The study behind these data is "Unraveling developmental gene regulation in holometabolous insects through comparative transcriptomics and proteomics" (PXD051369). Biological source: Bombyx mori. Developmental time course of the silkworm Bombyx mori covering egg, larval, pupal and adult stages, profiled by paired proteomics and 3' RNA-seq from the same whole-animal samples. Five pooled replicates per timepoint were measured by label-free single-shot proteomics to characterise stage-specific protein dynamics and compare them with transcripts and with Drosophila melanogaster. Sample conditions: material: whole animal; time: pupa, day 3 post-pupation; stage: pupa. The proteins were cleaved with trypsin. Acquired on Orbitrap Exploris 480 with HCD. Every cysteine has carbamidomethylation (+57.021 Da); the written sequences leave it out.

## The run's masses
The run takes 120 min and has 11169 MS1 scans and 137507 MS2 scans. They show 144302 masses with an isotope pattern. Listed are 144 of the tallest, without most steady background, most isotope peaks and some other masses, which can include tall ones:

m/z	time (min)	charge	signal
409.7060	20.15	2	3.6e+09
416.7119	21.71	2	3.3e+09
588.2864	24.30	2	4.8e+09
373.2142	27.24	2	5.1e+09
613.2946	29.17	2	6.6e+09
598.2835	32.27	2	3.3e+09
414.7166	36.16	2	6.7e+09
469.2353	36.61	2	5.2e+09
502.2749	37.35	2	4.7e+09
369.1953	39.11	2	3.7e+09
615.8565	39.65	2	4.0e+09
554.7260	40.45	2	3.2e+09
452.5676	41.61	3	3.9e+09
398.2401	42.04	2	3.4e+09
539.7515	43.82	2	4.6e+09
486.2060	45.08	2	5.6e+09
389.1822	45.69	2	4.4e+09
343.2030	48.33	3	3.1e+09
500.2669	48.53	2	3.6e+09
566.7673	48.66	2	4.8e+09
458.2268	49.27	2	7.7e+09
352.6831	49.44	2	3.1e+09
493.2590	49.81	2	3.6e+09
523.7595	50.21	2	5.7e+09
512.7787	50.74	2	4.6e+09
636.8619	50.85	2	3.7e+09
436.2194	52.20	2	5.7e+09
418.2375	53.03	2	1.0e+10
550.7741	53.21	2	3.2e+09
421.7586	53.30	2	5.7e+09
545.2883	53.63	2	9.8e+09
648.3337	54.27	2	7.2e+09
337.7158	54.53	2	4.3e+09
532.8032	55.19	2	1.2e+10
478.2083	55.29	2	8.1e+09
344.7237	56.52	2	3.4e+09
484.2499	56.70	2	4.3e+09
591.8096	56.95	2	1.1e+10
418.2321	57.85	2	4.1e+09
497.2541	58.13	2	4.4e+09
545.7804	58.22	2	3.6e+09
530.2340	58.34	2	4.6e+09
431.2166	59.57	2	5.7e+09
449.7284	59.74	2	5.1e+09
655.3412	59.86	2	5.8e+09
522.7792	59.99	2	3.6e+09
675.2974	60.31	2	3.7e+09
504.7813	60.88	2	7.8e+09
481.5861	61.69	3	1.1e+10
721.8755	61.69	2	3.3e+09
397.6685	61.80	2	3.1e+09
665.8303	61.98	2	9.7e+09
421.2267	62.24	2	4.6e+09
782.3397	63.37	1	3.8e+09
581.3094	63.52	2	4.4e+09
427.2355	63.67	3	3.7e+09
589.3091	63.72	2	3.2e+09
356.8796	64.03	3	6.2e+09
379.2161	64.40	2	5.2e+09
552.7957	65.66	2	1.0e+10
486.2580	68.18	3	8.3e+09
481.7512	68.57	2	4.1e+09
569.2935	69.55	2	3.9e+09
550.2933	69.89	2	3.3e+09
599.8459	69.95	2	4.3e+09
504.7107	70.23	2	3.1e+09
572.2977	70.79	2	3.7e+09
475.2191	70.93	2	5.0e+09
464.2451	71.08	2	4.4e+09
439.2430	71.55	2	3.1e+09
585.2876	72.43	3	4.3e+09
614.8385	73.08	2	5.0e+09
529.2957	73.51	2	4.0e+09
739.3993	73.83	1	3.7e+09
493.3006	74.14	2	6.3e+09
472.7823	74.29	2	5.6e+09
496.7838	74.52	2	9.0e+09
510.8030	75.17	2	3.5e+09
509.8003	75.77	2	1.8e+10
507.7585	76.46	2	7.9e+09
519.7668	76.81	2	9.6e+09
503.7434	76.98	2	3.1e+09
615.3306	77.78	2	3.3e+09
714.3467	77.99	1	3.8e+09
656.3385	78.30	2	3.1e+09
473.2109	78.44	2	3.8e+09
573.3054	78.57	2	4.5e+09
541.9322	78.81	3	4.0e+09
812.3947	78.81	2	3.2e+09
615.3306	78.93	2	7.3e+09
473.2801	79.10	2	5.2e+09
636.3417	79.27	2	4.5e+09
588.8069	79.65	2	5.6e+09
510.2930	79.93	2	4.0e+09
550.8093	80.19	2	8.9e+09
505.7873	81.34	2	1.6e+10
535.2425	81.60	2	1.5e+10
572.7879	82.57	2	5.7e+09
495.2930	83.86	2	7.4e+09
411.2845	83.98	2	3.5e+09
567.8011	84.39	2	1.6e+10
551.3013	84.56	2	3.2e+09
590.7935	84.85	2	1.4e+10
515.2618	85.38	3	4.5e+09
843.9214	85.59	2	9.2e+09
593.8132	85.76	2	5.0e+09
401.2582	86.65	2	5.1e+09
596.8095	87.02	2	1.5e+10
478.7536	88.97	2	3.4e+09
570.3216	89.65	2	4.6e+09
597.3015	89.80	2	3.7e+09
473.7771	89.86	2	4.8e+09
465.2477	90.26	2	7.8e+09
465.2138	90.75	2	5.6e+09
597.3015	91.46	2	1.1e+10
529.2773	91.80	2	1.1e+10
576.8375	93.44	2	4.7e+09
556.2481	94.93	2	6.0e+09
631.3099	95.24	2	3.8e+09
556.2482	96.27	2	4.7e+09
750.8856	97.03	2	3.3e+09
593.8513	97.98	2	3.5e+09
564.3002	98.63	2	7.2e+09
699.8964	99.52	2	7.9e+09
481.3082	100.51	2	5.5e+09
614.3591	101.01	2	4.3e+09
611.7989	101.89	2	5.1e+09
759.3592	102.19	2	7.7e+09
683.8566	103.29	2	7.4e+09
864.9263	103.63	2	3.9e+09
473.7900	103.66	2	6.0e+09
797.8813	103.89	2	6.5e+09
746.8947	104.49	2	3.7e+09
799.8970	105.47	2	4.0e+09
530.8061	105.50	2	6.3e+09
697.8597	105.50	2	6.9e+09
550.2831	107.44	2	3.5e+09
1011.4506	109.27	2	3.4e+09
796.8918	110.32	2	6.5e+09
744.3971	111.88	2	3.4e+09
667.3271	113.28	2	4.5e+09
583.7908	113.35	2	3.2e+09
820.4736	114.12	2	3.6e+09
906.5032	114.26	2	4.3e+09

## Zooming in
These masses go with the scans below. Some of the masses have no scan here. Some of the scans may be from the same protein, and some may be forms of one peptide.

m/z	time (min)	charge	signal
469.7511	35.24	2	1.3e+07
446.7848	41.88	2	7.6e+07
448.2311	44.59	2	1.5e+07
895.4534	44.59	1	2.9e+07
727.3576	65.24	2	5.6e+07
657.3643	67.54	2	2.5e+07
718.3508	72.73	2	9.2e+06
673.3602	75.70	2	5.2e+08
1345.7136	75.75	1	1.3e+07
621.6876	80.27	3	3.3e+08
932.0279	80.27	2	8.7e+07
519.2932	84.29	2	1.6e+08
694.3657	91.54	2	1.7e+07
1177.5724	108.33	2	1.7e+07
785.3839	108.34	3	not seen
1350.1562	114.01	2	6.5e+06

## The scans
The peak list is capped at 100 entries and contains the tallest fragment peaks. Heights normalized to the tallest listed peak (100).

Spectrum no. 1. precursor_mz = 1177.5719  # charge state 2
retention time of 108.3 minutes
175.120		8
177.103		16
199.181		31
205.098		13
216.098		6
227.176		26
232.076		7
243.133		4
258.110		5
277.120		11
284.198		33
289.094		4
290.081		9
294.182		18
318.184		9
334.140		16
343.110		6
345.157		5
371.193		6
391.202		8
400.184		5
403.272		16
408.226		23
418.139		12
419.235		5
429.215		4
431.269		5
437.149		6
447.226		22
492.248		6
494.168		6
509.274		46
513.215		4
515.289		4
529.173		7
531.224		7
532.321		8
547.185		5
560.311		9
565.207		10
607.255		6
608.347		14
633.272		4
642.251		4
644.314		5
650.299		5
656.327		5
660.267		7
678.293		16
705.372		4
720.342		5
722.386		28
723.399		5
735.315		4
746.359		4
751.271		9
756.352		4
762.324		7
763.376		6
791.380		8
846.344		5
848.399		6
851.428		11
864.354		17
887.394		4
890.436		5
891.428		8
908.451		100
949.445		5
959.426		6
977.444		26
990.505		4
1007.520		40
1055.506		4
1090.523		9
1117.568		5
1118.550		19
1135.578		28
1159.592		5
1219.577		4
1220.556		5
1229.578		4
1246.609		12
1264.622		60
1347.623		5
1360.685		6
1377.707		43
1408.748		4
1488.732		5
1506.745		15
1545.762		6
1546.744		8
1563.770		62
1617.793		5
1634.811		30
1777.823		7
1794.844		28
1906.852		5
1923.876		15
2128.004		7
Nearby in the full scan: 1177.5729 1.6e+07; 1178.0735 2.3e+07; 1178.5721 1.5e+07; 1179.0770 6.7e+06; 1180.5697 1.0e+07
Peaks accounted for:
ion	m/z
y2	294.18
y3	408.23
y4	509.27
y5	608.35
y6	722.39
y7	851.43
y8	908.45
y9	1007.52
y10	1135.58
y11	1264.62
y12	1377.71
y13	1506.75
y14	1563.77
y15	1634.81
y16	1794.84
y17	1923.88
b2	227.18
b3	284.20
b4	431.27
b5	560.31
b6	720.34
b7	791.38
b8	848.40
b9	977.44
b10	1090.52
b11	1219.58
b12	1347.62
y3-NH3	391.20
y4-NH3	492.25
y8-H2O	890.44
y8-NH3	891.43
y10-H2O	1117.57
y10-NH3	1118.55
y11-H2O	1246.61
y12-NH3	1360.69
y13-H2O	1488.73
y14-H2O	1545.76
y14-NH3	1546.74
y15-NH3	1617.79
y16-NH3	1777.82
y17-NH3	1906.85
b9-H2O	959.43
a2	199.18
a4	403.27
a9	949.45
int GF-CO	177.10
int GF	205.10
int TN	216.10
int CA	232.08
int EI	243.13
int EQ	258.11
int FE	277.12
int EC	290.08
int LGF	318.18
int GFE	334.14
int IEQ	371.19
int VGEN	400.18
int ECAG	418.14
int FEC	437.15
int LGFE	447.23
Best match: ILGFECAGEIEQVGENVTNFK (0.99)
From: Enoyl reductase (ER) domain-containing protein (100101183, A0A8R2C9J6)

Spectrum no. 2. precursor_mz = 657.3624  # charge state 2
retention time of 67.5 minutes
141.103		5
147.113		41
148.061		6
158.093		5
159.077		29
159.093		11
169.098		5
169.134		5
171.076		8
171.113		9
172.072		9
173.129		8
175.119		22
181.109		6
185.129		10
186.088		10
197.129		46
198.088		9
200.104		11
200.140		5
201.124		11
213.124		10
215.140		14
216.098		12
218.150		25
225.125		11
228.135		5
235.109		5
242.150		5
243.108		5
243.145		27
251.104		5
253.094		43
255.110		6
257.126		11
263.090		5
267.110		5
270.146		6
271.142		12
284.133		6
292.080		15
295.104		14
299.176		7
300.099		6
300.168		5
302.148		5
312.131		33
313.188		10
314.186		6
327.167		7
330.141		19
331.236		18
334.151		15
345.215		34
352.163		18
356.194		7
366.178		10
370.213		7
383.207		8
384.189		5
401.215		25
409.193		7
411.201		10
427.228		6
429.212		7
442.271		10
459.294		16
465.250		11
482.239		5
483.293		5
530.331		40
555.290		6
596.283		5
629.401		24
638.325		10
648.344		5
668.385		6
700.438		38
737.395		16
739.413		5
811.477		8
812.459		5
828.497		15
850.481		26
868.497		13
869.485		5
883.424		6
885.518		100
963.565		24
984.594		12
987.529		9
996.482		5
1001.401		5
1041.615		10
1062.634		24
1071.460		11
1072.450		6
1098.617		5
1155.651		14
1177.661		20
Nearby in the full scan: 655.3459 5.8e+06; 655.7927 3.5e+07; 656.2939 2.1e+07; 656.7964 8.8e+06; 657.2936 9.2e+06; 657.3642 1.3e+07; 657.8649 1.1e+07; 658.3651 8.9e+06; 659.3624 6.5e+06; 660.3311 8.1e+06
Peaks accounted for:
ion	m/z
y1	147.11
y2	218.15
y3	331.24
y4	459.29
y5	530.33
y6	629.40
y7	700.44
y8	828.50
y9	885.52
y10	984.59
y11	1041.62
y13	1155.65
b2	159.08
b3	216.10
b5	330.14
b6	429.21
y2-H2O	200.14
y2-NH3	201.12
y4-NH3	442.27
y8-NH3	811.48
y9-NH3	868.50
b3-H2O	198.09
b4-H2O	255.11
b5-H2O	312.13
b6-H2O	411.20
b8-H2O	596.28
a5	302.15
a6	401.22
int GQ-CO	158.09
int AV	171.11
int GGG	172.07
int LA	185.13
int GQ	186.09
int QA	200.10
int QL	242.15
int AGGG	243.11
int GQA	257.13
int GGGV	271.14
int AQL	313.19
int VGQA	356.19
int QAVA	370.21
Best match: SAGGGVGQAVAQLAK (0.99)
From: Enoyl reductase (ER) domain-containing protein (100101183, A0A8R2C9J6)

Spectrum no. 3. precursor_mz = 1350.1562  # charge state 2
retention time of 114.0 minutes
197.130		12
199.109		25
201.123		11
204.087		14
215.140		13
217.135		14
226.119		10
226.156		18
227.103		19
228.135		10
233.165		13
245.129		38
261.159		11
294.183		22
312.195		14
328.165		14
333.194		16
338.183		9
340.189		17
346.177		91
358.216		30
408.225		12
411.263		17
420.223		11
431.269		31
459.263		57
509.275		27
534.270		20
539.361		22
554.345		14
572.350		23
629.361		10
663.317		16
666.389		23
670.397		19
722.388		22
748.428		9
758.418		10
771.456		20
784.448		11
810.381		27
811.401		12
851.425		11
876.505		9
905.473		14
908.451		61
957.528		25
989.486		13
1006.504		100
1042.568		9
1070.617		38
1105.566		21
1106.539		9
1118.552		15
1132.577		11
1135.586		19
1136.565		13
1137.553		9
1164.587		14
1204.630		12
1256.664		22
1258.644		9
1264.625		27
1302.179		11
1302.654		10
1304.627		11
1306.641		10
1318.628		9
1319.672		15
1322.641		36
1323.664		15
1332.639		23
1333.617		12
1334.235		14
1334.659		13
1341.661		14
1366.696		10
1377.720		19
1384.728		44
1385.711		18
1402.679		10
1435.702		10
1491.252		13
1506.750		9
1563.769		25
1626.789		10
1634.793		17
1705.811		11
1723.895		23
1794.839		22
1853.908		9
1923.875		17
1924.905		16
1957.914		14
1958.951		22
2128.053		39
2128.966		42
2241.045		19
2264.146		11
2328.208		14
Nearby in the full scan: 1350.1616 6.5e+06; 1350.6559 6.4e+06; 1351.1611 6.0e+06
Against scan 1, the neutral mass is about 345.17 Da heavier. Shared peaks include that scan's y10, y11, y12, y13, y14, y15, y16 and y17. Moved by the same mass: that scan's b2 to 572.35 (b5 here), b3 to 629.36 (b6 here), b5 to 905.47 (b8 here), b7 to 1136.57 (b10 here), b10 to 1435.70 (b13 here).
Peaks accounted for:
ion	m/z
y2	294.18
y3	408.23
y4	509.28
y6	722.39
y7	851.43
y8	908.45
y10	1135.59
y11	1264.63
y12	1377.72
y13	1506.75
y14	1563.77
y15	1634.79
y16	1794.84
y17	1923.88
y20	2241.05
b2	199.11
b3	346.18
b4	459.26
b5	572.35
b6	629.36
b8	905.47
b10	1136.57
b13	1435.70
b3-H2O	328.17
b7-H2O	758.42
b10-H2O	1118.55
a4	431.27
prec-NH3++	1341.66
int PFI	358.22
Best match: TPFILGFECAGEIEQVGENVTNFK (0.99)
From: Enoyl reductase (ER) domain-containing protein (100101183, A0A8R2C9J6)

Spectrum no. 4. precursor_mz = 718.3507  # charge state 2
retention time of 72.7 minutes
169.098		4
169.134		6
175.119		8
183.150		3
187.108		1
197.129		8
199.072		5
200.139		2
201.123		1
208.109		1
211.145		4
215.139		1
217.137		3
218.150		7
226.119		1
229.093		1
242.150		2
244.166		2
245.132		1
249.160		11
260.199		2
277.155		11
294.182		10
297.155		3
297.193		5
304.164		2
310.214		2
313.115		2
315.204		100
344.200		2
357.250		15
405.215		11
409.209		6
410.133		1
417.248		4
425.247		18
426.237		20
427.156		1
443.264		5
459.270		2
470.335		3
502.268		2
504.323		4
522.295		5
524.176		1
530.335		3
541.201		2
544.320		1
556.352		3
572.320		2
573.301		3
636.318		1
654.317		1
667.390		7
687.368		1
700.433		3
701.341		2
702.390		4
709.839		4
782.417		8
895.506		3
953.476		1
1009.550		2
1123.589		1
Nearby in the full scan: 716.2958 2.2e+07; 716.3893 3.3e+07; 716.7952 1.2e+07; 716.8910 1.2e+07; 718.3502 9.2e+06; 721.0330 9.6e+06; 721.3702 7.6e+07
Peaks accounted for:
ion	m/z
y1	175.12
y2	304.16
y3	417.25
y4	530.34
y5	667.39
y6	782.42
y7	895.51
y8	1009.55
y9	1123.59
b2	199.07
b3	313.12
b4	427.16
b5	541.20
b4-NH3	410.13
b5-NH3	524.18
prec-NH3++	709.84
Best match: TN(-17.03)NNNIDHLLER (0.30); else TNN(-17.03)NNIDHLLER (0.05); else something unlisted (0.65)
The doubt is over which residue is modified.
From: Enoyl reductase (ER) domain-containing protein (100101183, A0A8R2C9J6), if the peptide is right

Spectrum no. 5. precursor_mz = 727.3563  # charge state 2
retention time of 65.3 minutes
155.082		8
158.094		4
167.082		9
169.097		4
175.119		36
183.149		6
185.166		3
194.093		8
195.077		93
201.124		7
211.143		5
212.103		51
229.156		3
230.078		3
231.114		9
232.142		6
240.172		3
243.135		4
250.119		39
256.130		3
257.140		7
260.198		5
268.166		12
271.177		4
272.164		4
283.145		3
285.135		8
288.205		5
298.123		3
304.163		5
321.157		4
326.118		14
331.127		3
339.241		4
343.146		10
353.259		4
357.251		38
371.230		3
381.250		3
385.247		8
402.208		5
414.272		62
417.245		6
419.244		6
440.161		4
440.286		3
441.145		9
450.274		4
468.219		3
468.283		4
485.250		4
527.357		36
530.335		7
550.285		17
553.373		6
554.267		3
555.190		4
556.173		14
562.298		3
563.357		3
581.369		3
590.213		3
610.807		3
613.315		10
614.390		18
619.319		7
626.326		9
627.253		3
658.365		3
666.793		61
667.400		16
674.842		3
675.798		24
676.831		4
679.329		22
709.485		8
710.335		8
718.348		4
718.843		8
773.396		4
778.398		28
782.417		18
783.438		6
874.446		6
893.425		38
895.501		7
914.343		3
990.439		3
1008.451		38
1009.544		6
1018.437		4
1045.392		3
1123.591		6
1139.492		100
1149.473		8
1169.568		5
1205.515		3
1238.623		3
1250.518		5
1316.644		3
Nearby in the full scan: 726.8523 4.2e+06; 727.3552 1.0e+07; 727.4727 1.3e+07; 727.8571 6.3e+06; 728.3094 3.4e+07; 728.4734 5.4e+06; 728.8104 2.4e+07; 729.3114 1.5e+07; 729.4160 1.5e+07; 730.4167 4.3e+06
Peaks accounted for:
ion	m/z
y1	175.12
y2	304.16
y3	417.25
y4	530.34
y6	782.42
y7	895.50
y8	1009.54
y9	1123.59
y9++	562.30
y10++	619.32
y11++	676.83
b3	331.13
y1-NH3	158.09
y10-NH3++	610.81
prec-H2O++	718.35
prec-NH3++	718.84
Best match: TN(+0.98)NNNIDHLLER (0.80); else TNN(+0.98)NNIDHLLER (0.10)
The doubt is over which residue is modified.
From: Enoyl reductase (ER) domain-containing protein (100101183, A0A8R2C9J6)

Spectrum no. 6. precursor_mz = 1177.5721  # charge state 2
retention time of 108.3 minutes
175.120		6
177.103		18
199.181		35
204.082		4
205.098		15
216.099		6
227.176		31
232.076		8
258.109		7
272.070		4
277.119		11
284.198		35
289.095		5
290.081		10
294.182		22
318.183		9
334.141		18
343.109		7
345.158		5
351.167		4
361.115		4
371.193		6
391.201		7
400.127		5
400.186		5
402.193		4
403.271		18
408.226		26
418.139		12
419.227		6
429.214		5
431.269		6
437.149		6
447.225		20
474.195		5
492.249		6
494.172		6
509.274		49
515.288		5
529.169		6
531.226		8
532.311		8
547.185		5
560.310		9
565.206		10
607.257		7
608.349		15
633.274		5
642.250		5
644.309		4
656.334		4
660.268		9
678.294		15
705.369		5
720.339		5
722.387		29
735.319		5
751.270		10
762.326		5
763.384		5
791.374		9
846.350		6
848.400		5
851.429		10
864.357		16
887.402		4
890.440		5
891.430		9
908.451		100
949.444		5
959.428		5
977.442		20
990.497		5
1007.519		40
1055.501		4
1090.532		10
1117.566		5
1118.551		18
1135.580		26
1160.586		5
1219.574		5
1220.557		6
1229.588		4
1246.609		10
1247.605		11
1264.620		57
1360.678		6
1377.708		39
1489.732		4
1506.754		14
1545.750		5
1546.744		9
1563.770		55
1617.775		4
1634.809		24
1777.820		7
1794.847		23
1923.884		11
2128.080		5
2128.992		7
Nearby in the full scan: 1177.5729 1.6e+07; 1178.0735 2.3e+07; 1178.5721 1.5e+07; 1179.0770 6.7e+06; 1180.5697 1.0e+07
The same precursor as scan 1 and at about the same time. The peaks in common include that scan's y10, y11, y12, y13, y14, y15, y16 and y17.
Peaks accounted for:
ion	m/z
y2	294.18
y3	408.23
y4	509.27
y5	608.35
y6	722.39
y7	851.43
y8	908.45
y9	1007.52
y10	1135.58
y11	1264.62
y12	1377.71
y13	1506.75
y14	1563.77
y15	1634.81
y16	1794.85
y17	1923.88
b2	227.18
b3	284.20
b4	431.27
b5	560.31
b6	720.34
b7	791.37
b8	848.40
b9	977.44
b10	1090.53
b11	1219.57
y3-NH3	391.20
y4-NH3	492.25
y8-H2O	890.44
y8-NH3	891.43
y9-NH3	990.50
y10-H2O	1117.57
y10-NH3	1118.55
y11-H2O	1246.61
y11-NH3	1247.61
y12-NH3	1360.68
y13-NH3	1489.73
y14-H2O	1545.75
y14-NH3	1546.74
y15-NH3	1617.78
y16-NH3	1777.82
b9-H2O	959.43
a2	199.18
a4	403.27
a5	532.31
a7	763.38
a9	949.44
int GF-CO	177.10
int CA-CO	204.08
int GF	205.10
int TN	216.10
int CA	232.08
int EQ	258.11
int EC-H2O	272.07
int FE	277.12
int CAG	289.10
int EC	290.08
int LGF	318.18
int GFE	334.14
int IEQ	371.19
int VGEN	400.19
int ECAG	418.14
int NVTN	429.21
int FEC	437.15
int LGFE	447.23
int GFEC	494.17
Best match: ILGFECAGEIEQVGENVTNFK (0.99)
From: Enoyl reductase (ER) domain-containing protein (100101183, A0A8R2C9J6)

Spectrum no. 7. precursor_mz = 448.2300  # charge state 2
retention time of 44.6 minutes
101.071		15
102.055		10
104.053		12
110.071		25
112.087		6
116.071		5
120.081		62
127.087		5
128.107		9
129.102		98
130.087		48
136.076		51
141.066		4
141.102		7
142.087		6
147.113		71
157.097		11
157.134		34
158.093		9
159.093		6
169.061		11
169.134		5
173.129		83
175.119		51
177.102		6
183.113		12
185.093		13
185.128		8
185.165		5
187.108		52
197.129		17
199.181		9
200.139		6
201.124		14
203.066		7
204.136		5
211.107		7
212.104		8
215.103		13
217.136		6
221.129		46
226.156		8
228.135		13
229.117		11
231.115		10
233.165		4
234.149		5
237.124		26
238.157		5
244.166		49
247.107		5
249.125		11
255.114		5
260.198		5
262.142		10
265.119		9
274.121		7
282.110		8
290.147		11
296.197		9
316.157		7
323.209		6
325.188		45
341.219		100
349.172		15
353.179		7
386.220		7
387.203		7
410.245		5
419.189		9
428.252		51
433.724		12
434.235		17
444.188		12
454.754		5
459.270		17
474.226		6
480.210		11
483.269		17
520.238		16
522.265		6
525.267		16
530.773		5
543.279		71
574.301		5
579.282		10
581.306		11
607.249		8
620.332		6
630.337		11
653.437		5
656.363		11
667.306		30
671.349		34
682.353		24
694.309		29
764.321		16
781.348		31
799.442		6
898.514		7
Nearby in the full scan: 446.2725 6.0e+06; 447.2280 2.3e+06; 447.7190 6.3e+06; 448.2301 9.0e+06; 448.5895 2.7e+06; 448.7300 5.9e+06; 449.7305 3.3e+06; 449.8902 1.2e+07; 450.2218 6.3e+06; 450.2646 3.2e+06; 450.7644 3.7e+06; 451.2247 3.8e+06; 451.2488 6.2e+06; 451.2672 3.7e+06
Peaks accounted for:
ion	m/z
y1	147.11
y2	244.17
y3	341.22
y4	428.25
y5	543.28
y6	656.36
b2	169.06
b4	353.18
y1-H2O	129.10
y1-NH3	130.09
y2-H2O	226.16
y3-H2O	323.21
y4-H2O	410.25
y5-H2O	525.27
a2	141.07
a3	212.10
a4	325.19
immonium Q	101.07
Best match: (-17.03)-QGAIDSPPK (0.99)
From: Enoyl reductase (ER) domain-containing protein (100101183, A0A8R2C9J6)

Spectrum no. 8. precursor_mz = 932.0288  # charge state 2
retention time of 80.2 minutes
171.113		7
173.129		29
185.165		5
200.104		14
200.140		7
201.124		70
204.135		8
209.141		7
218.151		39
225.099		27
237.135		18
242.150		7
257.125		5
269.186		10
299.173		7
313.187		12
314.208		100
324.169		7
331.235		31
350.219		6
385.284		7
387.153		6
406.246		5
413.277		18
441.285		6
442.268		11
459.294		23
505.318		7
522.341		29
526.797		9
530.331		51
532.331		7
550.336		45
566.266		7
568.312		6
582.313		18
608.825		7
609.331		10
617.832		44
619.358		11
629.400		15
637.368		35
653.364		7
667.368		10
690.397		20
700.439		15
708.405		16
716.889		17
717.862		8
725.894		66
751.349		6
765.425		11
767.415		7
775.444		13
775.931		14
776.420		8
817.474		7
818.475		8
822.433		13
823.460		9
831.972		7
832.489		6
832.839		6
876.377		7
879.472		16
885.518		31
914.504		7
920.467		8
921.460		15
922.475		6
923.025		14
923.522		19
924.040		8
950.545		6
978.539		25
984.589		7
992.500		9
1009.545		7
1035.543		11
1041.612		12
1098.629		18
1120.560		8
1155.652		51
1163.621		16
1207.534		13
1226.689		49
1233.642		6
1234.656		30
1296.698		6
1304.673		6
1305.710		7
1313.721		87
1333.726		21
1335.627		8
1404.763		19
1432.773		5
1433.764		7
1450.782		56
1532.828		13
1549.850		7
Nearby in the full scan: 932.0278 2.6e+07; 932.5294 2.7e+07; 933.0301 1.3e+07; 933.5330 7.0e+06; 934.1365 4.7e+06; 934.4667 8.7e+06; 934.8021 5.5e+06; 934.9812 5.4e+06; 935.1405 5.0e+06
Against scan 2, the neutral mass is about 549.33 Da heavier. Recurring here: that scan's y4, y5, y6, y7, y9, y10, y11 and y13. Moved by the same mass: scan 2's b2 to 708.41 (b7 here), b3 to 765.43 (b8 here), b5 to 879.47 (b10 here), b6 to 978.54 (b11 here).
Peaks accounted for:
ion	m/z
y2	218.15
y3	331.24
y4	459.29
y5	530.33
y6	629.40
y7	700.44
y9	885.52
y10	984.59
y11	1041.61
y12	1098.63
y13	1155.65
y14	1226.69
y15	1313.72
y16	1450.78
y16++	725.89
y17	1549.85
y18++	831.97
b2	201.12
b3	314.21
b4	413.28
b5	550.34
b6	637.37
b7	708.41
b8	765.43
b10	879.47
b11	978.54
b13	1163.62
b13++	582.31
b14	1234.66
b14++	617.83
b15	1333.73
b15++	667.37
b16	1404.76
b17	1532.83
b18++	823.46
y2-H2O	200.14
y4-H2O	441.29
y4-NH3	442.27
y15-NH3	1296.70
y16-H2O	1432.77
y16-NH3	1433.76
y16-H2O++	716.89
b5-H2O	532.33
b6-H2O	619.36
b7-H2O	690.40
b14-H2O++	608.83
a2	173.13
a4	385.28
a5	522.34
a11	950.55
prec-H2O++	923.03
prec-NH3++	923.52
int AV	171.11
int QA	200.10
int VH-CO	209.14
int HS	225.10
int VH	237.14
int QL	242.15
int GQA	257.13
int QAV	299.17
int AQL	313.19
int VHS	324.17
int LVH	350.22
b14-H2O++ iso1	609.33
Best match: SLLVHSAGGGVGQAVAQLAK (0.99)
From: Enoyl reductase (ER) domain-containing protein (100101183, A0A8R2C9J6)

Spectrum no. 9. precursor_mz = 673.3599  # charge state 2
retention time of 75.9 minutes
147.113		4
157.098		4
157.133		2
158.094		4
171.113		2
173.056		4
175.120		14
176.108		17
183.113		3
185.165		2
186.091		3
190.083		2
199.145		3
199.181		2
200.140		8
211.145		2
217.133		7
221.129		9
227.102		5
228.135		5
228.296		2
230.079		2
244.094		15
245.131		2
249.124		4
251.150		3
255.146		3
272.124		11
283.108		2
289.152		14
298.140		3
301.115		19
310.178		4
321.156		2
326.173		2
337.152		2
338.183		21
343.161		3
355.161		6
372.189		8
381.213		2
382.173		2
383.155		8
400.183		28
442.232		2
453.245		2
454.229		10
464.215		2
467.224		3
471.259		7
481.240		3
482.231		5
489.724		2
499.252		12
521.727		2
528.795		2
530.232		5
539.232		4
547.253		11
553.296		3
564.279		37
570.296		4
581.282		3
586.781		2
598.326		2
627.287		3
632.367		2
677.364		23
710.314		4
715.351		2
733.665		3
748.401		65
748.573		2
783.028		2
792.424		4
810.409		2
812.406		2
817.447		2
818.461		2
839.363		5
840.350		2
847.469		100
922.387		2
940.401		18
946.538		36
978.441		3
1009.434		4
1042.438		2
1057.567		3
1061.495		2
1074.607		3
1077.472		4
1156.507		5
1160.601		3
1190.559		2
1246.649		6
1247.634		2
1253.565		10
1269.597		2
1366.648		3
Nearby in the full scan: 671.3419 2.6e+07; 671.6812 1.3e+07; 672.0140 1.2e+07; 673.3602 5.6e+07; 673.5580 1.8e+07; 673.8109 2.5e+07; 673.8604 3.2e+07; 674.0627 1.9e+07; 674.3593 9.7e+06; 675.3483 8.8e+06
Peaks accounted for:
ion	m/z
y1	175.12
y2	338.18
y3	467.22
y4	564.28
y5	677.36
y6	748.40
y7	847.47
y8	946.54
y9	1074.61
y11	1246.65
b2	157.10
b3	272.12
b4	400.18
b5	499.25
b6	598.33
y1-NH3	158.09
y2-NH3	321.16
y4-NH3	547.25
y9-NH3	1057.57
y9-H2O++	528.80
b4-H2O	382.17
b4-NH3	383.16
b5-H2O	481.24
a4	372.19
a5	471.26
int VA	171.11
int GD	173.06
int VV	199.15
int QV-CO	200.14
int LP	211.15
int PE	227.10
int QV	228.14
int DQ	244.09
int GDQ	301.12
int DQV	343.16
int DQVV	442.23
Best match: VGDQVVALPEYR (0.99)
From: Enoyl reductase (ER) domain-containing protein (100101183, A0A8R2C9J6)

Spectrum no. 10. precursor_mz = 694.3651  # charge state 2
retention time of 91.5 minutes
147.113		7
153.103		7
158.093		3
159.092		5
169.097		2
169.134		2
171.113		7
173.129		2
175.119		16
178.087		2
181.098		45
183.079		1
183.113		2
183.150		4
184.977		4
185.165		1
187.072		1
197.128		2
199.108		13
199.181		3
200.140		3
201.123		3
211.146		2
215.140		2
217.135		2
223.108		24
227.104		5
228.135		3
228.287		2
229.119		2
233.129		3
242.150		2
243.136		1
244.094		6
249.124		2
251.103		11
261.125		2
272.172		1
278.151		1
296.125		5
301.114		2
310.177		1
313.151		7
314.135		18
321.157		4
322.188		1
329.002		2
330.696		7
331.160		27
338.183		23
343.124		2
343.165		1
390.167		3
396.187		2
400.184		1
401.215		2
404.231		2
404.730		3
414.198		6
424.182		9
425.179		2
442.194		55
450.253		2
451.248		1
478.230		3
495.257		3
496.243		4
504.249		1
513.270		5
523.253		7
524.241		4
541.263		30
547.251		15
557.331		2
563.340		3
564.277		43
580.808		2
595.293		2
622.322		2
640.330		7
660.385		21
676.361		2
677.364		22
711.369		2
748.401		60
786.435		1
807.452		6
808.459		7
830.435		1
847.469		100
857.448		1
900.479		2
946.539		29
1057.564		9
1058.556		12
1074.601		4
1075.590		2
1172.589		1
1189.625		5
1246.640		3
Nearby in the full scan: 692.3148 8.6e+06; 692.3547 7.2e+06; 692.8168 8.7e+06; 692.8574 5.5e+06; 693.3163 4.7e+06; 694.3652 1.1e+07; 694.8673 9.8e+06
Against scan 9, the neutral mass is about 42.01 Da heavier. The peaks in common include scan 9's y2, y4, y5, y6, y7, y8, y9 and y11. Shifted by that mass: scan 9's b2 to 199.11, b3 to 314.14, b4 to 442.19, b5 to 541.26, b6 to 640.33.
Peaks accounted for:
ion	m/z
y1	175.12
y2	338.18
y4	564.28
y5	677.36
y6	748.40
y7	847.47
y8	946.54
y9	1074.60
y10	1189.63
y11	1246.64
b2	199.11
b3	314.14
b4	442.19
b5	541.26
b6	640.33
b7	711.37
y1-NH3	158.09
y2-NH3	321.16
y4-NH3	547.25
y7-NH3	830.44
y9-NH3	1057.56
y10-NH3	1172.59
b2-H2O	181.10
b3-H2O	296.13
b4-H2O	424.18
b5-H2O	523.25
b5-NH3	524.24
b6-H2O	622.32
a2	171.11
a4	414.20
a5	513.27
int LP-CO	183.15
int QV-CO	200.14
int LP	211.15
int PE	227.10
int QV	228.14
int DQ	244.09
int GDQ	301.11
int PEY	390.17
int GDQV	400.18
Best match: (+42.01)-VGDQVVALPEYR (0.75); else something unlisted (0.25)
From: Enoyl reductase (ER) domain-containing protein (100101183, A0A8R2C9J6), if the peptide is right

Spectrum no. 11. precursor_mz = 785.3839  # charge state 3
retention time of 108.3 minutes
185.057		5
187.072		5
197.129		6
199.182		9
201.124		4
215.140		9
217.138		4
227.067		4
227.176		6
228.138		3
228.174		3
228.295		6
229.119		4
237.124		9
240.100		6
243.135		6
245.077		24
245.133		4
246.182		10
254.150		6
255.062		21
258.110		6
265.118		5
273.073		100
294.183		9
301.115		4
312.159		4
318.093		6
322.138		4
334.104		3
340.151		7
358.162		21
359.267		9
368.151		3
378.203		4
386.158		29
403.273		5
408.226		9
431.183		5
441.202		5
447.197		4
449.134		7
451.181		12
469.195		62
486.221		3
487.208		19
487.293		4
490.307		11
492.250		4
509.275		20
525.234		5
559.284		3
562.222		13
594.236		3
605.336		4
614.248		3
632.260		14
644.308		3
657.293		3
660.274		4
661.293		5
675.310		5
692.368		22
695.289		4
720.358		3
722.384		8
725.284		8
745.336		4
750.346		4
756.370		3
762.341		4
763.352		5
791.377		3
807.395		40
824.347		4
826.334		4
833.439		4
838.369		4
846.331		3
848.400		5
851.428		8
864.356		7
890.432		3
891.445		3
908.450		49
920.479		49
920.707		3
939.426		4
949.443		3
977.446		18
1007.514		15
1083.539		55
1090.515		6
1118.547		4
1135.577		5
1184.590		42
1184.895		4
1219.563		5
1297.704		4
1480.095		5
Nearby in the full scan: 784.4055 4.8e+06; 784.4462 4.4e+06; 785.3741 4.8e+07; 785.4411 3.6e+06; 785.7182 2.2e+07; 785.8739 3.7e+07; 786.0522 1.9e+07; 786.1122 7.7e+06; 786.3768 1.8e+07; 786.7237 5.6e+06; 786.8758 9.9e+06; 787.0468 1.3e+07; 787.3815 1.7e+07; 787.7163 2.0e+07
Same neutral mass as scan 6, at another charge and at about the same time. Recurring here: that scan's y2, y3, y4, y6, y7, y8, y9 and y10.
Peaks accounted for:
ion	m/z
y2	294.18
y3	408.23
y4	509.28
y6	722.38
y7	851.43
y8	908.45
y9	1007.51
y10	1135.58
b2	227.18
b7	791.38
b8	848.40
b9	977.45
b10	1090.52
b11	1219.56
y4-NH3	492.25
y8-H2O	890.43
y10-NH3	1118.55
y10-H2O++	559.28
a2	199.18
a9	949.44
Best match: ILGFECAGEIEQVGENVTNFK (0.99)
From: Enoyl reductase (ER) domain-containing protein (100101183, A0A8R2C9J6)

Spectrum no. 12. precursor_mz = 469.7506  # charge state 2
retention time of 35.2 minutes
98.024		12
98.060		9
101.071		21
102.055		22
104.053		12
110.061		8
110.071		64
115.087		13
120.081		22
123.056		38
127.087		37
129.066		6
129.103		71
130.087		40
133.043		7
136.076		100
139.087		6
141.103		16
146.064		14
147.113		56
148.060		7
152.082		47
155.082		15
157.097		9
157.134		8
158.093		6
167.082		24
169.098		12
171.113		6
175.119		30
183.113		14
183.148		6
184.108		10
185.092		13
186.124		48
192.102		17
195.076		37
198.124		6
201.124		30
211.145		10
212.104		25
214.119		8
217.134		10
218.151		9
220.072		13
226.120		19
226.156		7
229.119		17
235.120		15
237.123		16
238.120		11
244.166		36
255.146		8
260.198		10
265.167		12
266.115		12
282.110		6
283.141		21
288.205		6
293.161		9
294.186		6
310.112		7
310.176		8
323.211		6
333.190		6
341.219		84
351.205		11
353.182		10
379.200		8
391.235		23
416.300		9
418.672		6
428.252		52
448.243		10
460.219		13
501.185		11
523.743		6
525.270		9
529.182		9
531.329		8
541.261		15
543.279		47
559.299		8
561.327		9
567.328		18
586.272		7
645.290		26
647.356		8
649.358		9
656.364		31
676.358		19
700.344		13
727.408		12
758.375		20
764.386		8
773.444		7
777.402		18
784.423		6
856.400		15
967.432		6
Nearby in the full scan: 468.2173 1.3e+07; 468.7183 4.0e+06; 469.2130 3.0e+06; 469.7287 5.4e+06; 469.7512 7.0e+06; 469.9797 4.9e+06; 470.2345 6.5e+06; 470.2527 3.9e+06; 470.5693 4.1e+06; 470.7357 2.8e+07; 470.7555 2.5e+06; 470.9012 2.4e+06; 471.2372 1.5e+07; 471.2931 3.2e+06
Against scan 7, this peptide measures about 43.04 Da heavier. Recurring here: that scan's y1, y2, y3, y4, y5 and y6. Shifted by that mass: scan 7's b2 to 212.10.
Peaks accounted for:
ion	m/z
y1	147.11
y2	244.17
y3	341.22
y4	428.25
y5	543.28
y6	656.36
y7	727.41
y8	784.42
b1	155.08
b2	212.10
b3	283.14
y1-H2O	129.10
y1-NH3	130.09
y2-H2O	226.16
y3-H2O	323.21
y5-H2O	525.27
b2-NH3	195.08
b3-NH3	266.12
b4-NH3	379.20
a1	127.09
a2	184.11
a3	255.15
immonium Q	101.07
Best match: (+26.02)-QGAIDSPPK (0.90)
From: Enoyl reductase (ER) domain-containing protein (100101183, A0A8R2C9J6)

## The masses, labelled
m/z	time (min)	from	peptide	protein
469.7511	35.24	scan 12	(+26.02)-QGAIDSPPK	Enoyl reductase (ER) domain-containing protein (A0A8R2C9J6)
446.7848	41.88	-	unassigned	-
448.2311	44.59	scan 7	(-17.03)-QGAIDSPPK	Enoyl reductase (ER) domain-containing protein (A0A8R2C9J6)
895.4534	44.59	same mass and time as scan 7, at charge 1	(-17.03)-QGAIDSPPK	Enoyl reductase (ER) domain-containing protein (A0A8R2C9J6)
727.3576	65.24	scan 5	TN(+0.98)NNNIDHLLER (site uncertain)	Enoyl reductase (ER) domain-containing protein (A0A8R2C9J6)
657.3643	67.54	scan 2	SAGGGVGQAVAQLAK	Enoyl reductase (ER) domain-containing protein (A0A8R2C9J6)
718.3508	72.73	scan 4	TN(-17.03)NNNIDHLLER (only a guess)	Enoyl reductase (ER) domain-containing protein (A0A8R2C9J6), if the peptide is right
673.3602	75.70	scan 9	VGDQVVALPEYR	Enoyl reductase (ER) domain-containing protein (A0A8R2C9J6)
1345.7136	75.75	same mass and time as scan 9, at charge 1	VGDQVVALPEYR	Enoyl reductase (ER) domain-containing protein (A0A8R2C9J6)
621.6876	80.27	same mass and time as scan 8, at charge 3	SLLVHSAGGGVGQAVAQLAK	Enoyl reductase (ER) domain-containing protein (A0A8R2C9J6)
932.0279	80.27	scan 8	SLLVHSAGGGVGQAVAQLAK	Enoyl reductase (ER) domain-containing protein (A0A8R2C9J6)
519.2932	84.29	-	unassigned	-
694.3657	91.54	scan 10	(+42.01)-VGDQVVALPEYR (uncertain)	Enoyl reductase (ER) domain-containing protein (A0A8R2C9J6), if the peptide is right
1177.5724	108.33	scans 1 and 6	ILGFECAGEIEQVGENVTNFK	Enoyl reductase (ER) domain-containing protein (A0A8R2C9J6)
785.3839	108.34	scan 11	ILGFECAGEIEQVGENVTNFK	Enoyl reductase (ER) domain-containing protein (A0A8R2C9J6)
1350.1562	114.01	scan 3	TPFILGFECAGEIEQVGENVTNFK	Enoyl reductase (ER) domain-containing protein (A0A8R2C9J6)

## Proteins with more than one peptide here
- Scans 1, 2, 3, 5, 6, 7, 8, 9, 11 and 12: 7 peptides of Enoyl reductase (ER) domain-containing protein (100101183, A0A8R2C9J6). These scans cover residues 95-139, 189-208 and 229-240 of its 460 residues. Scans 4 and 10 may belong here too.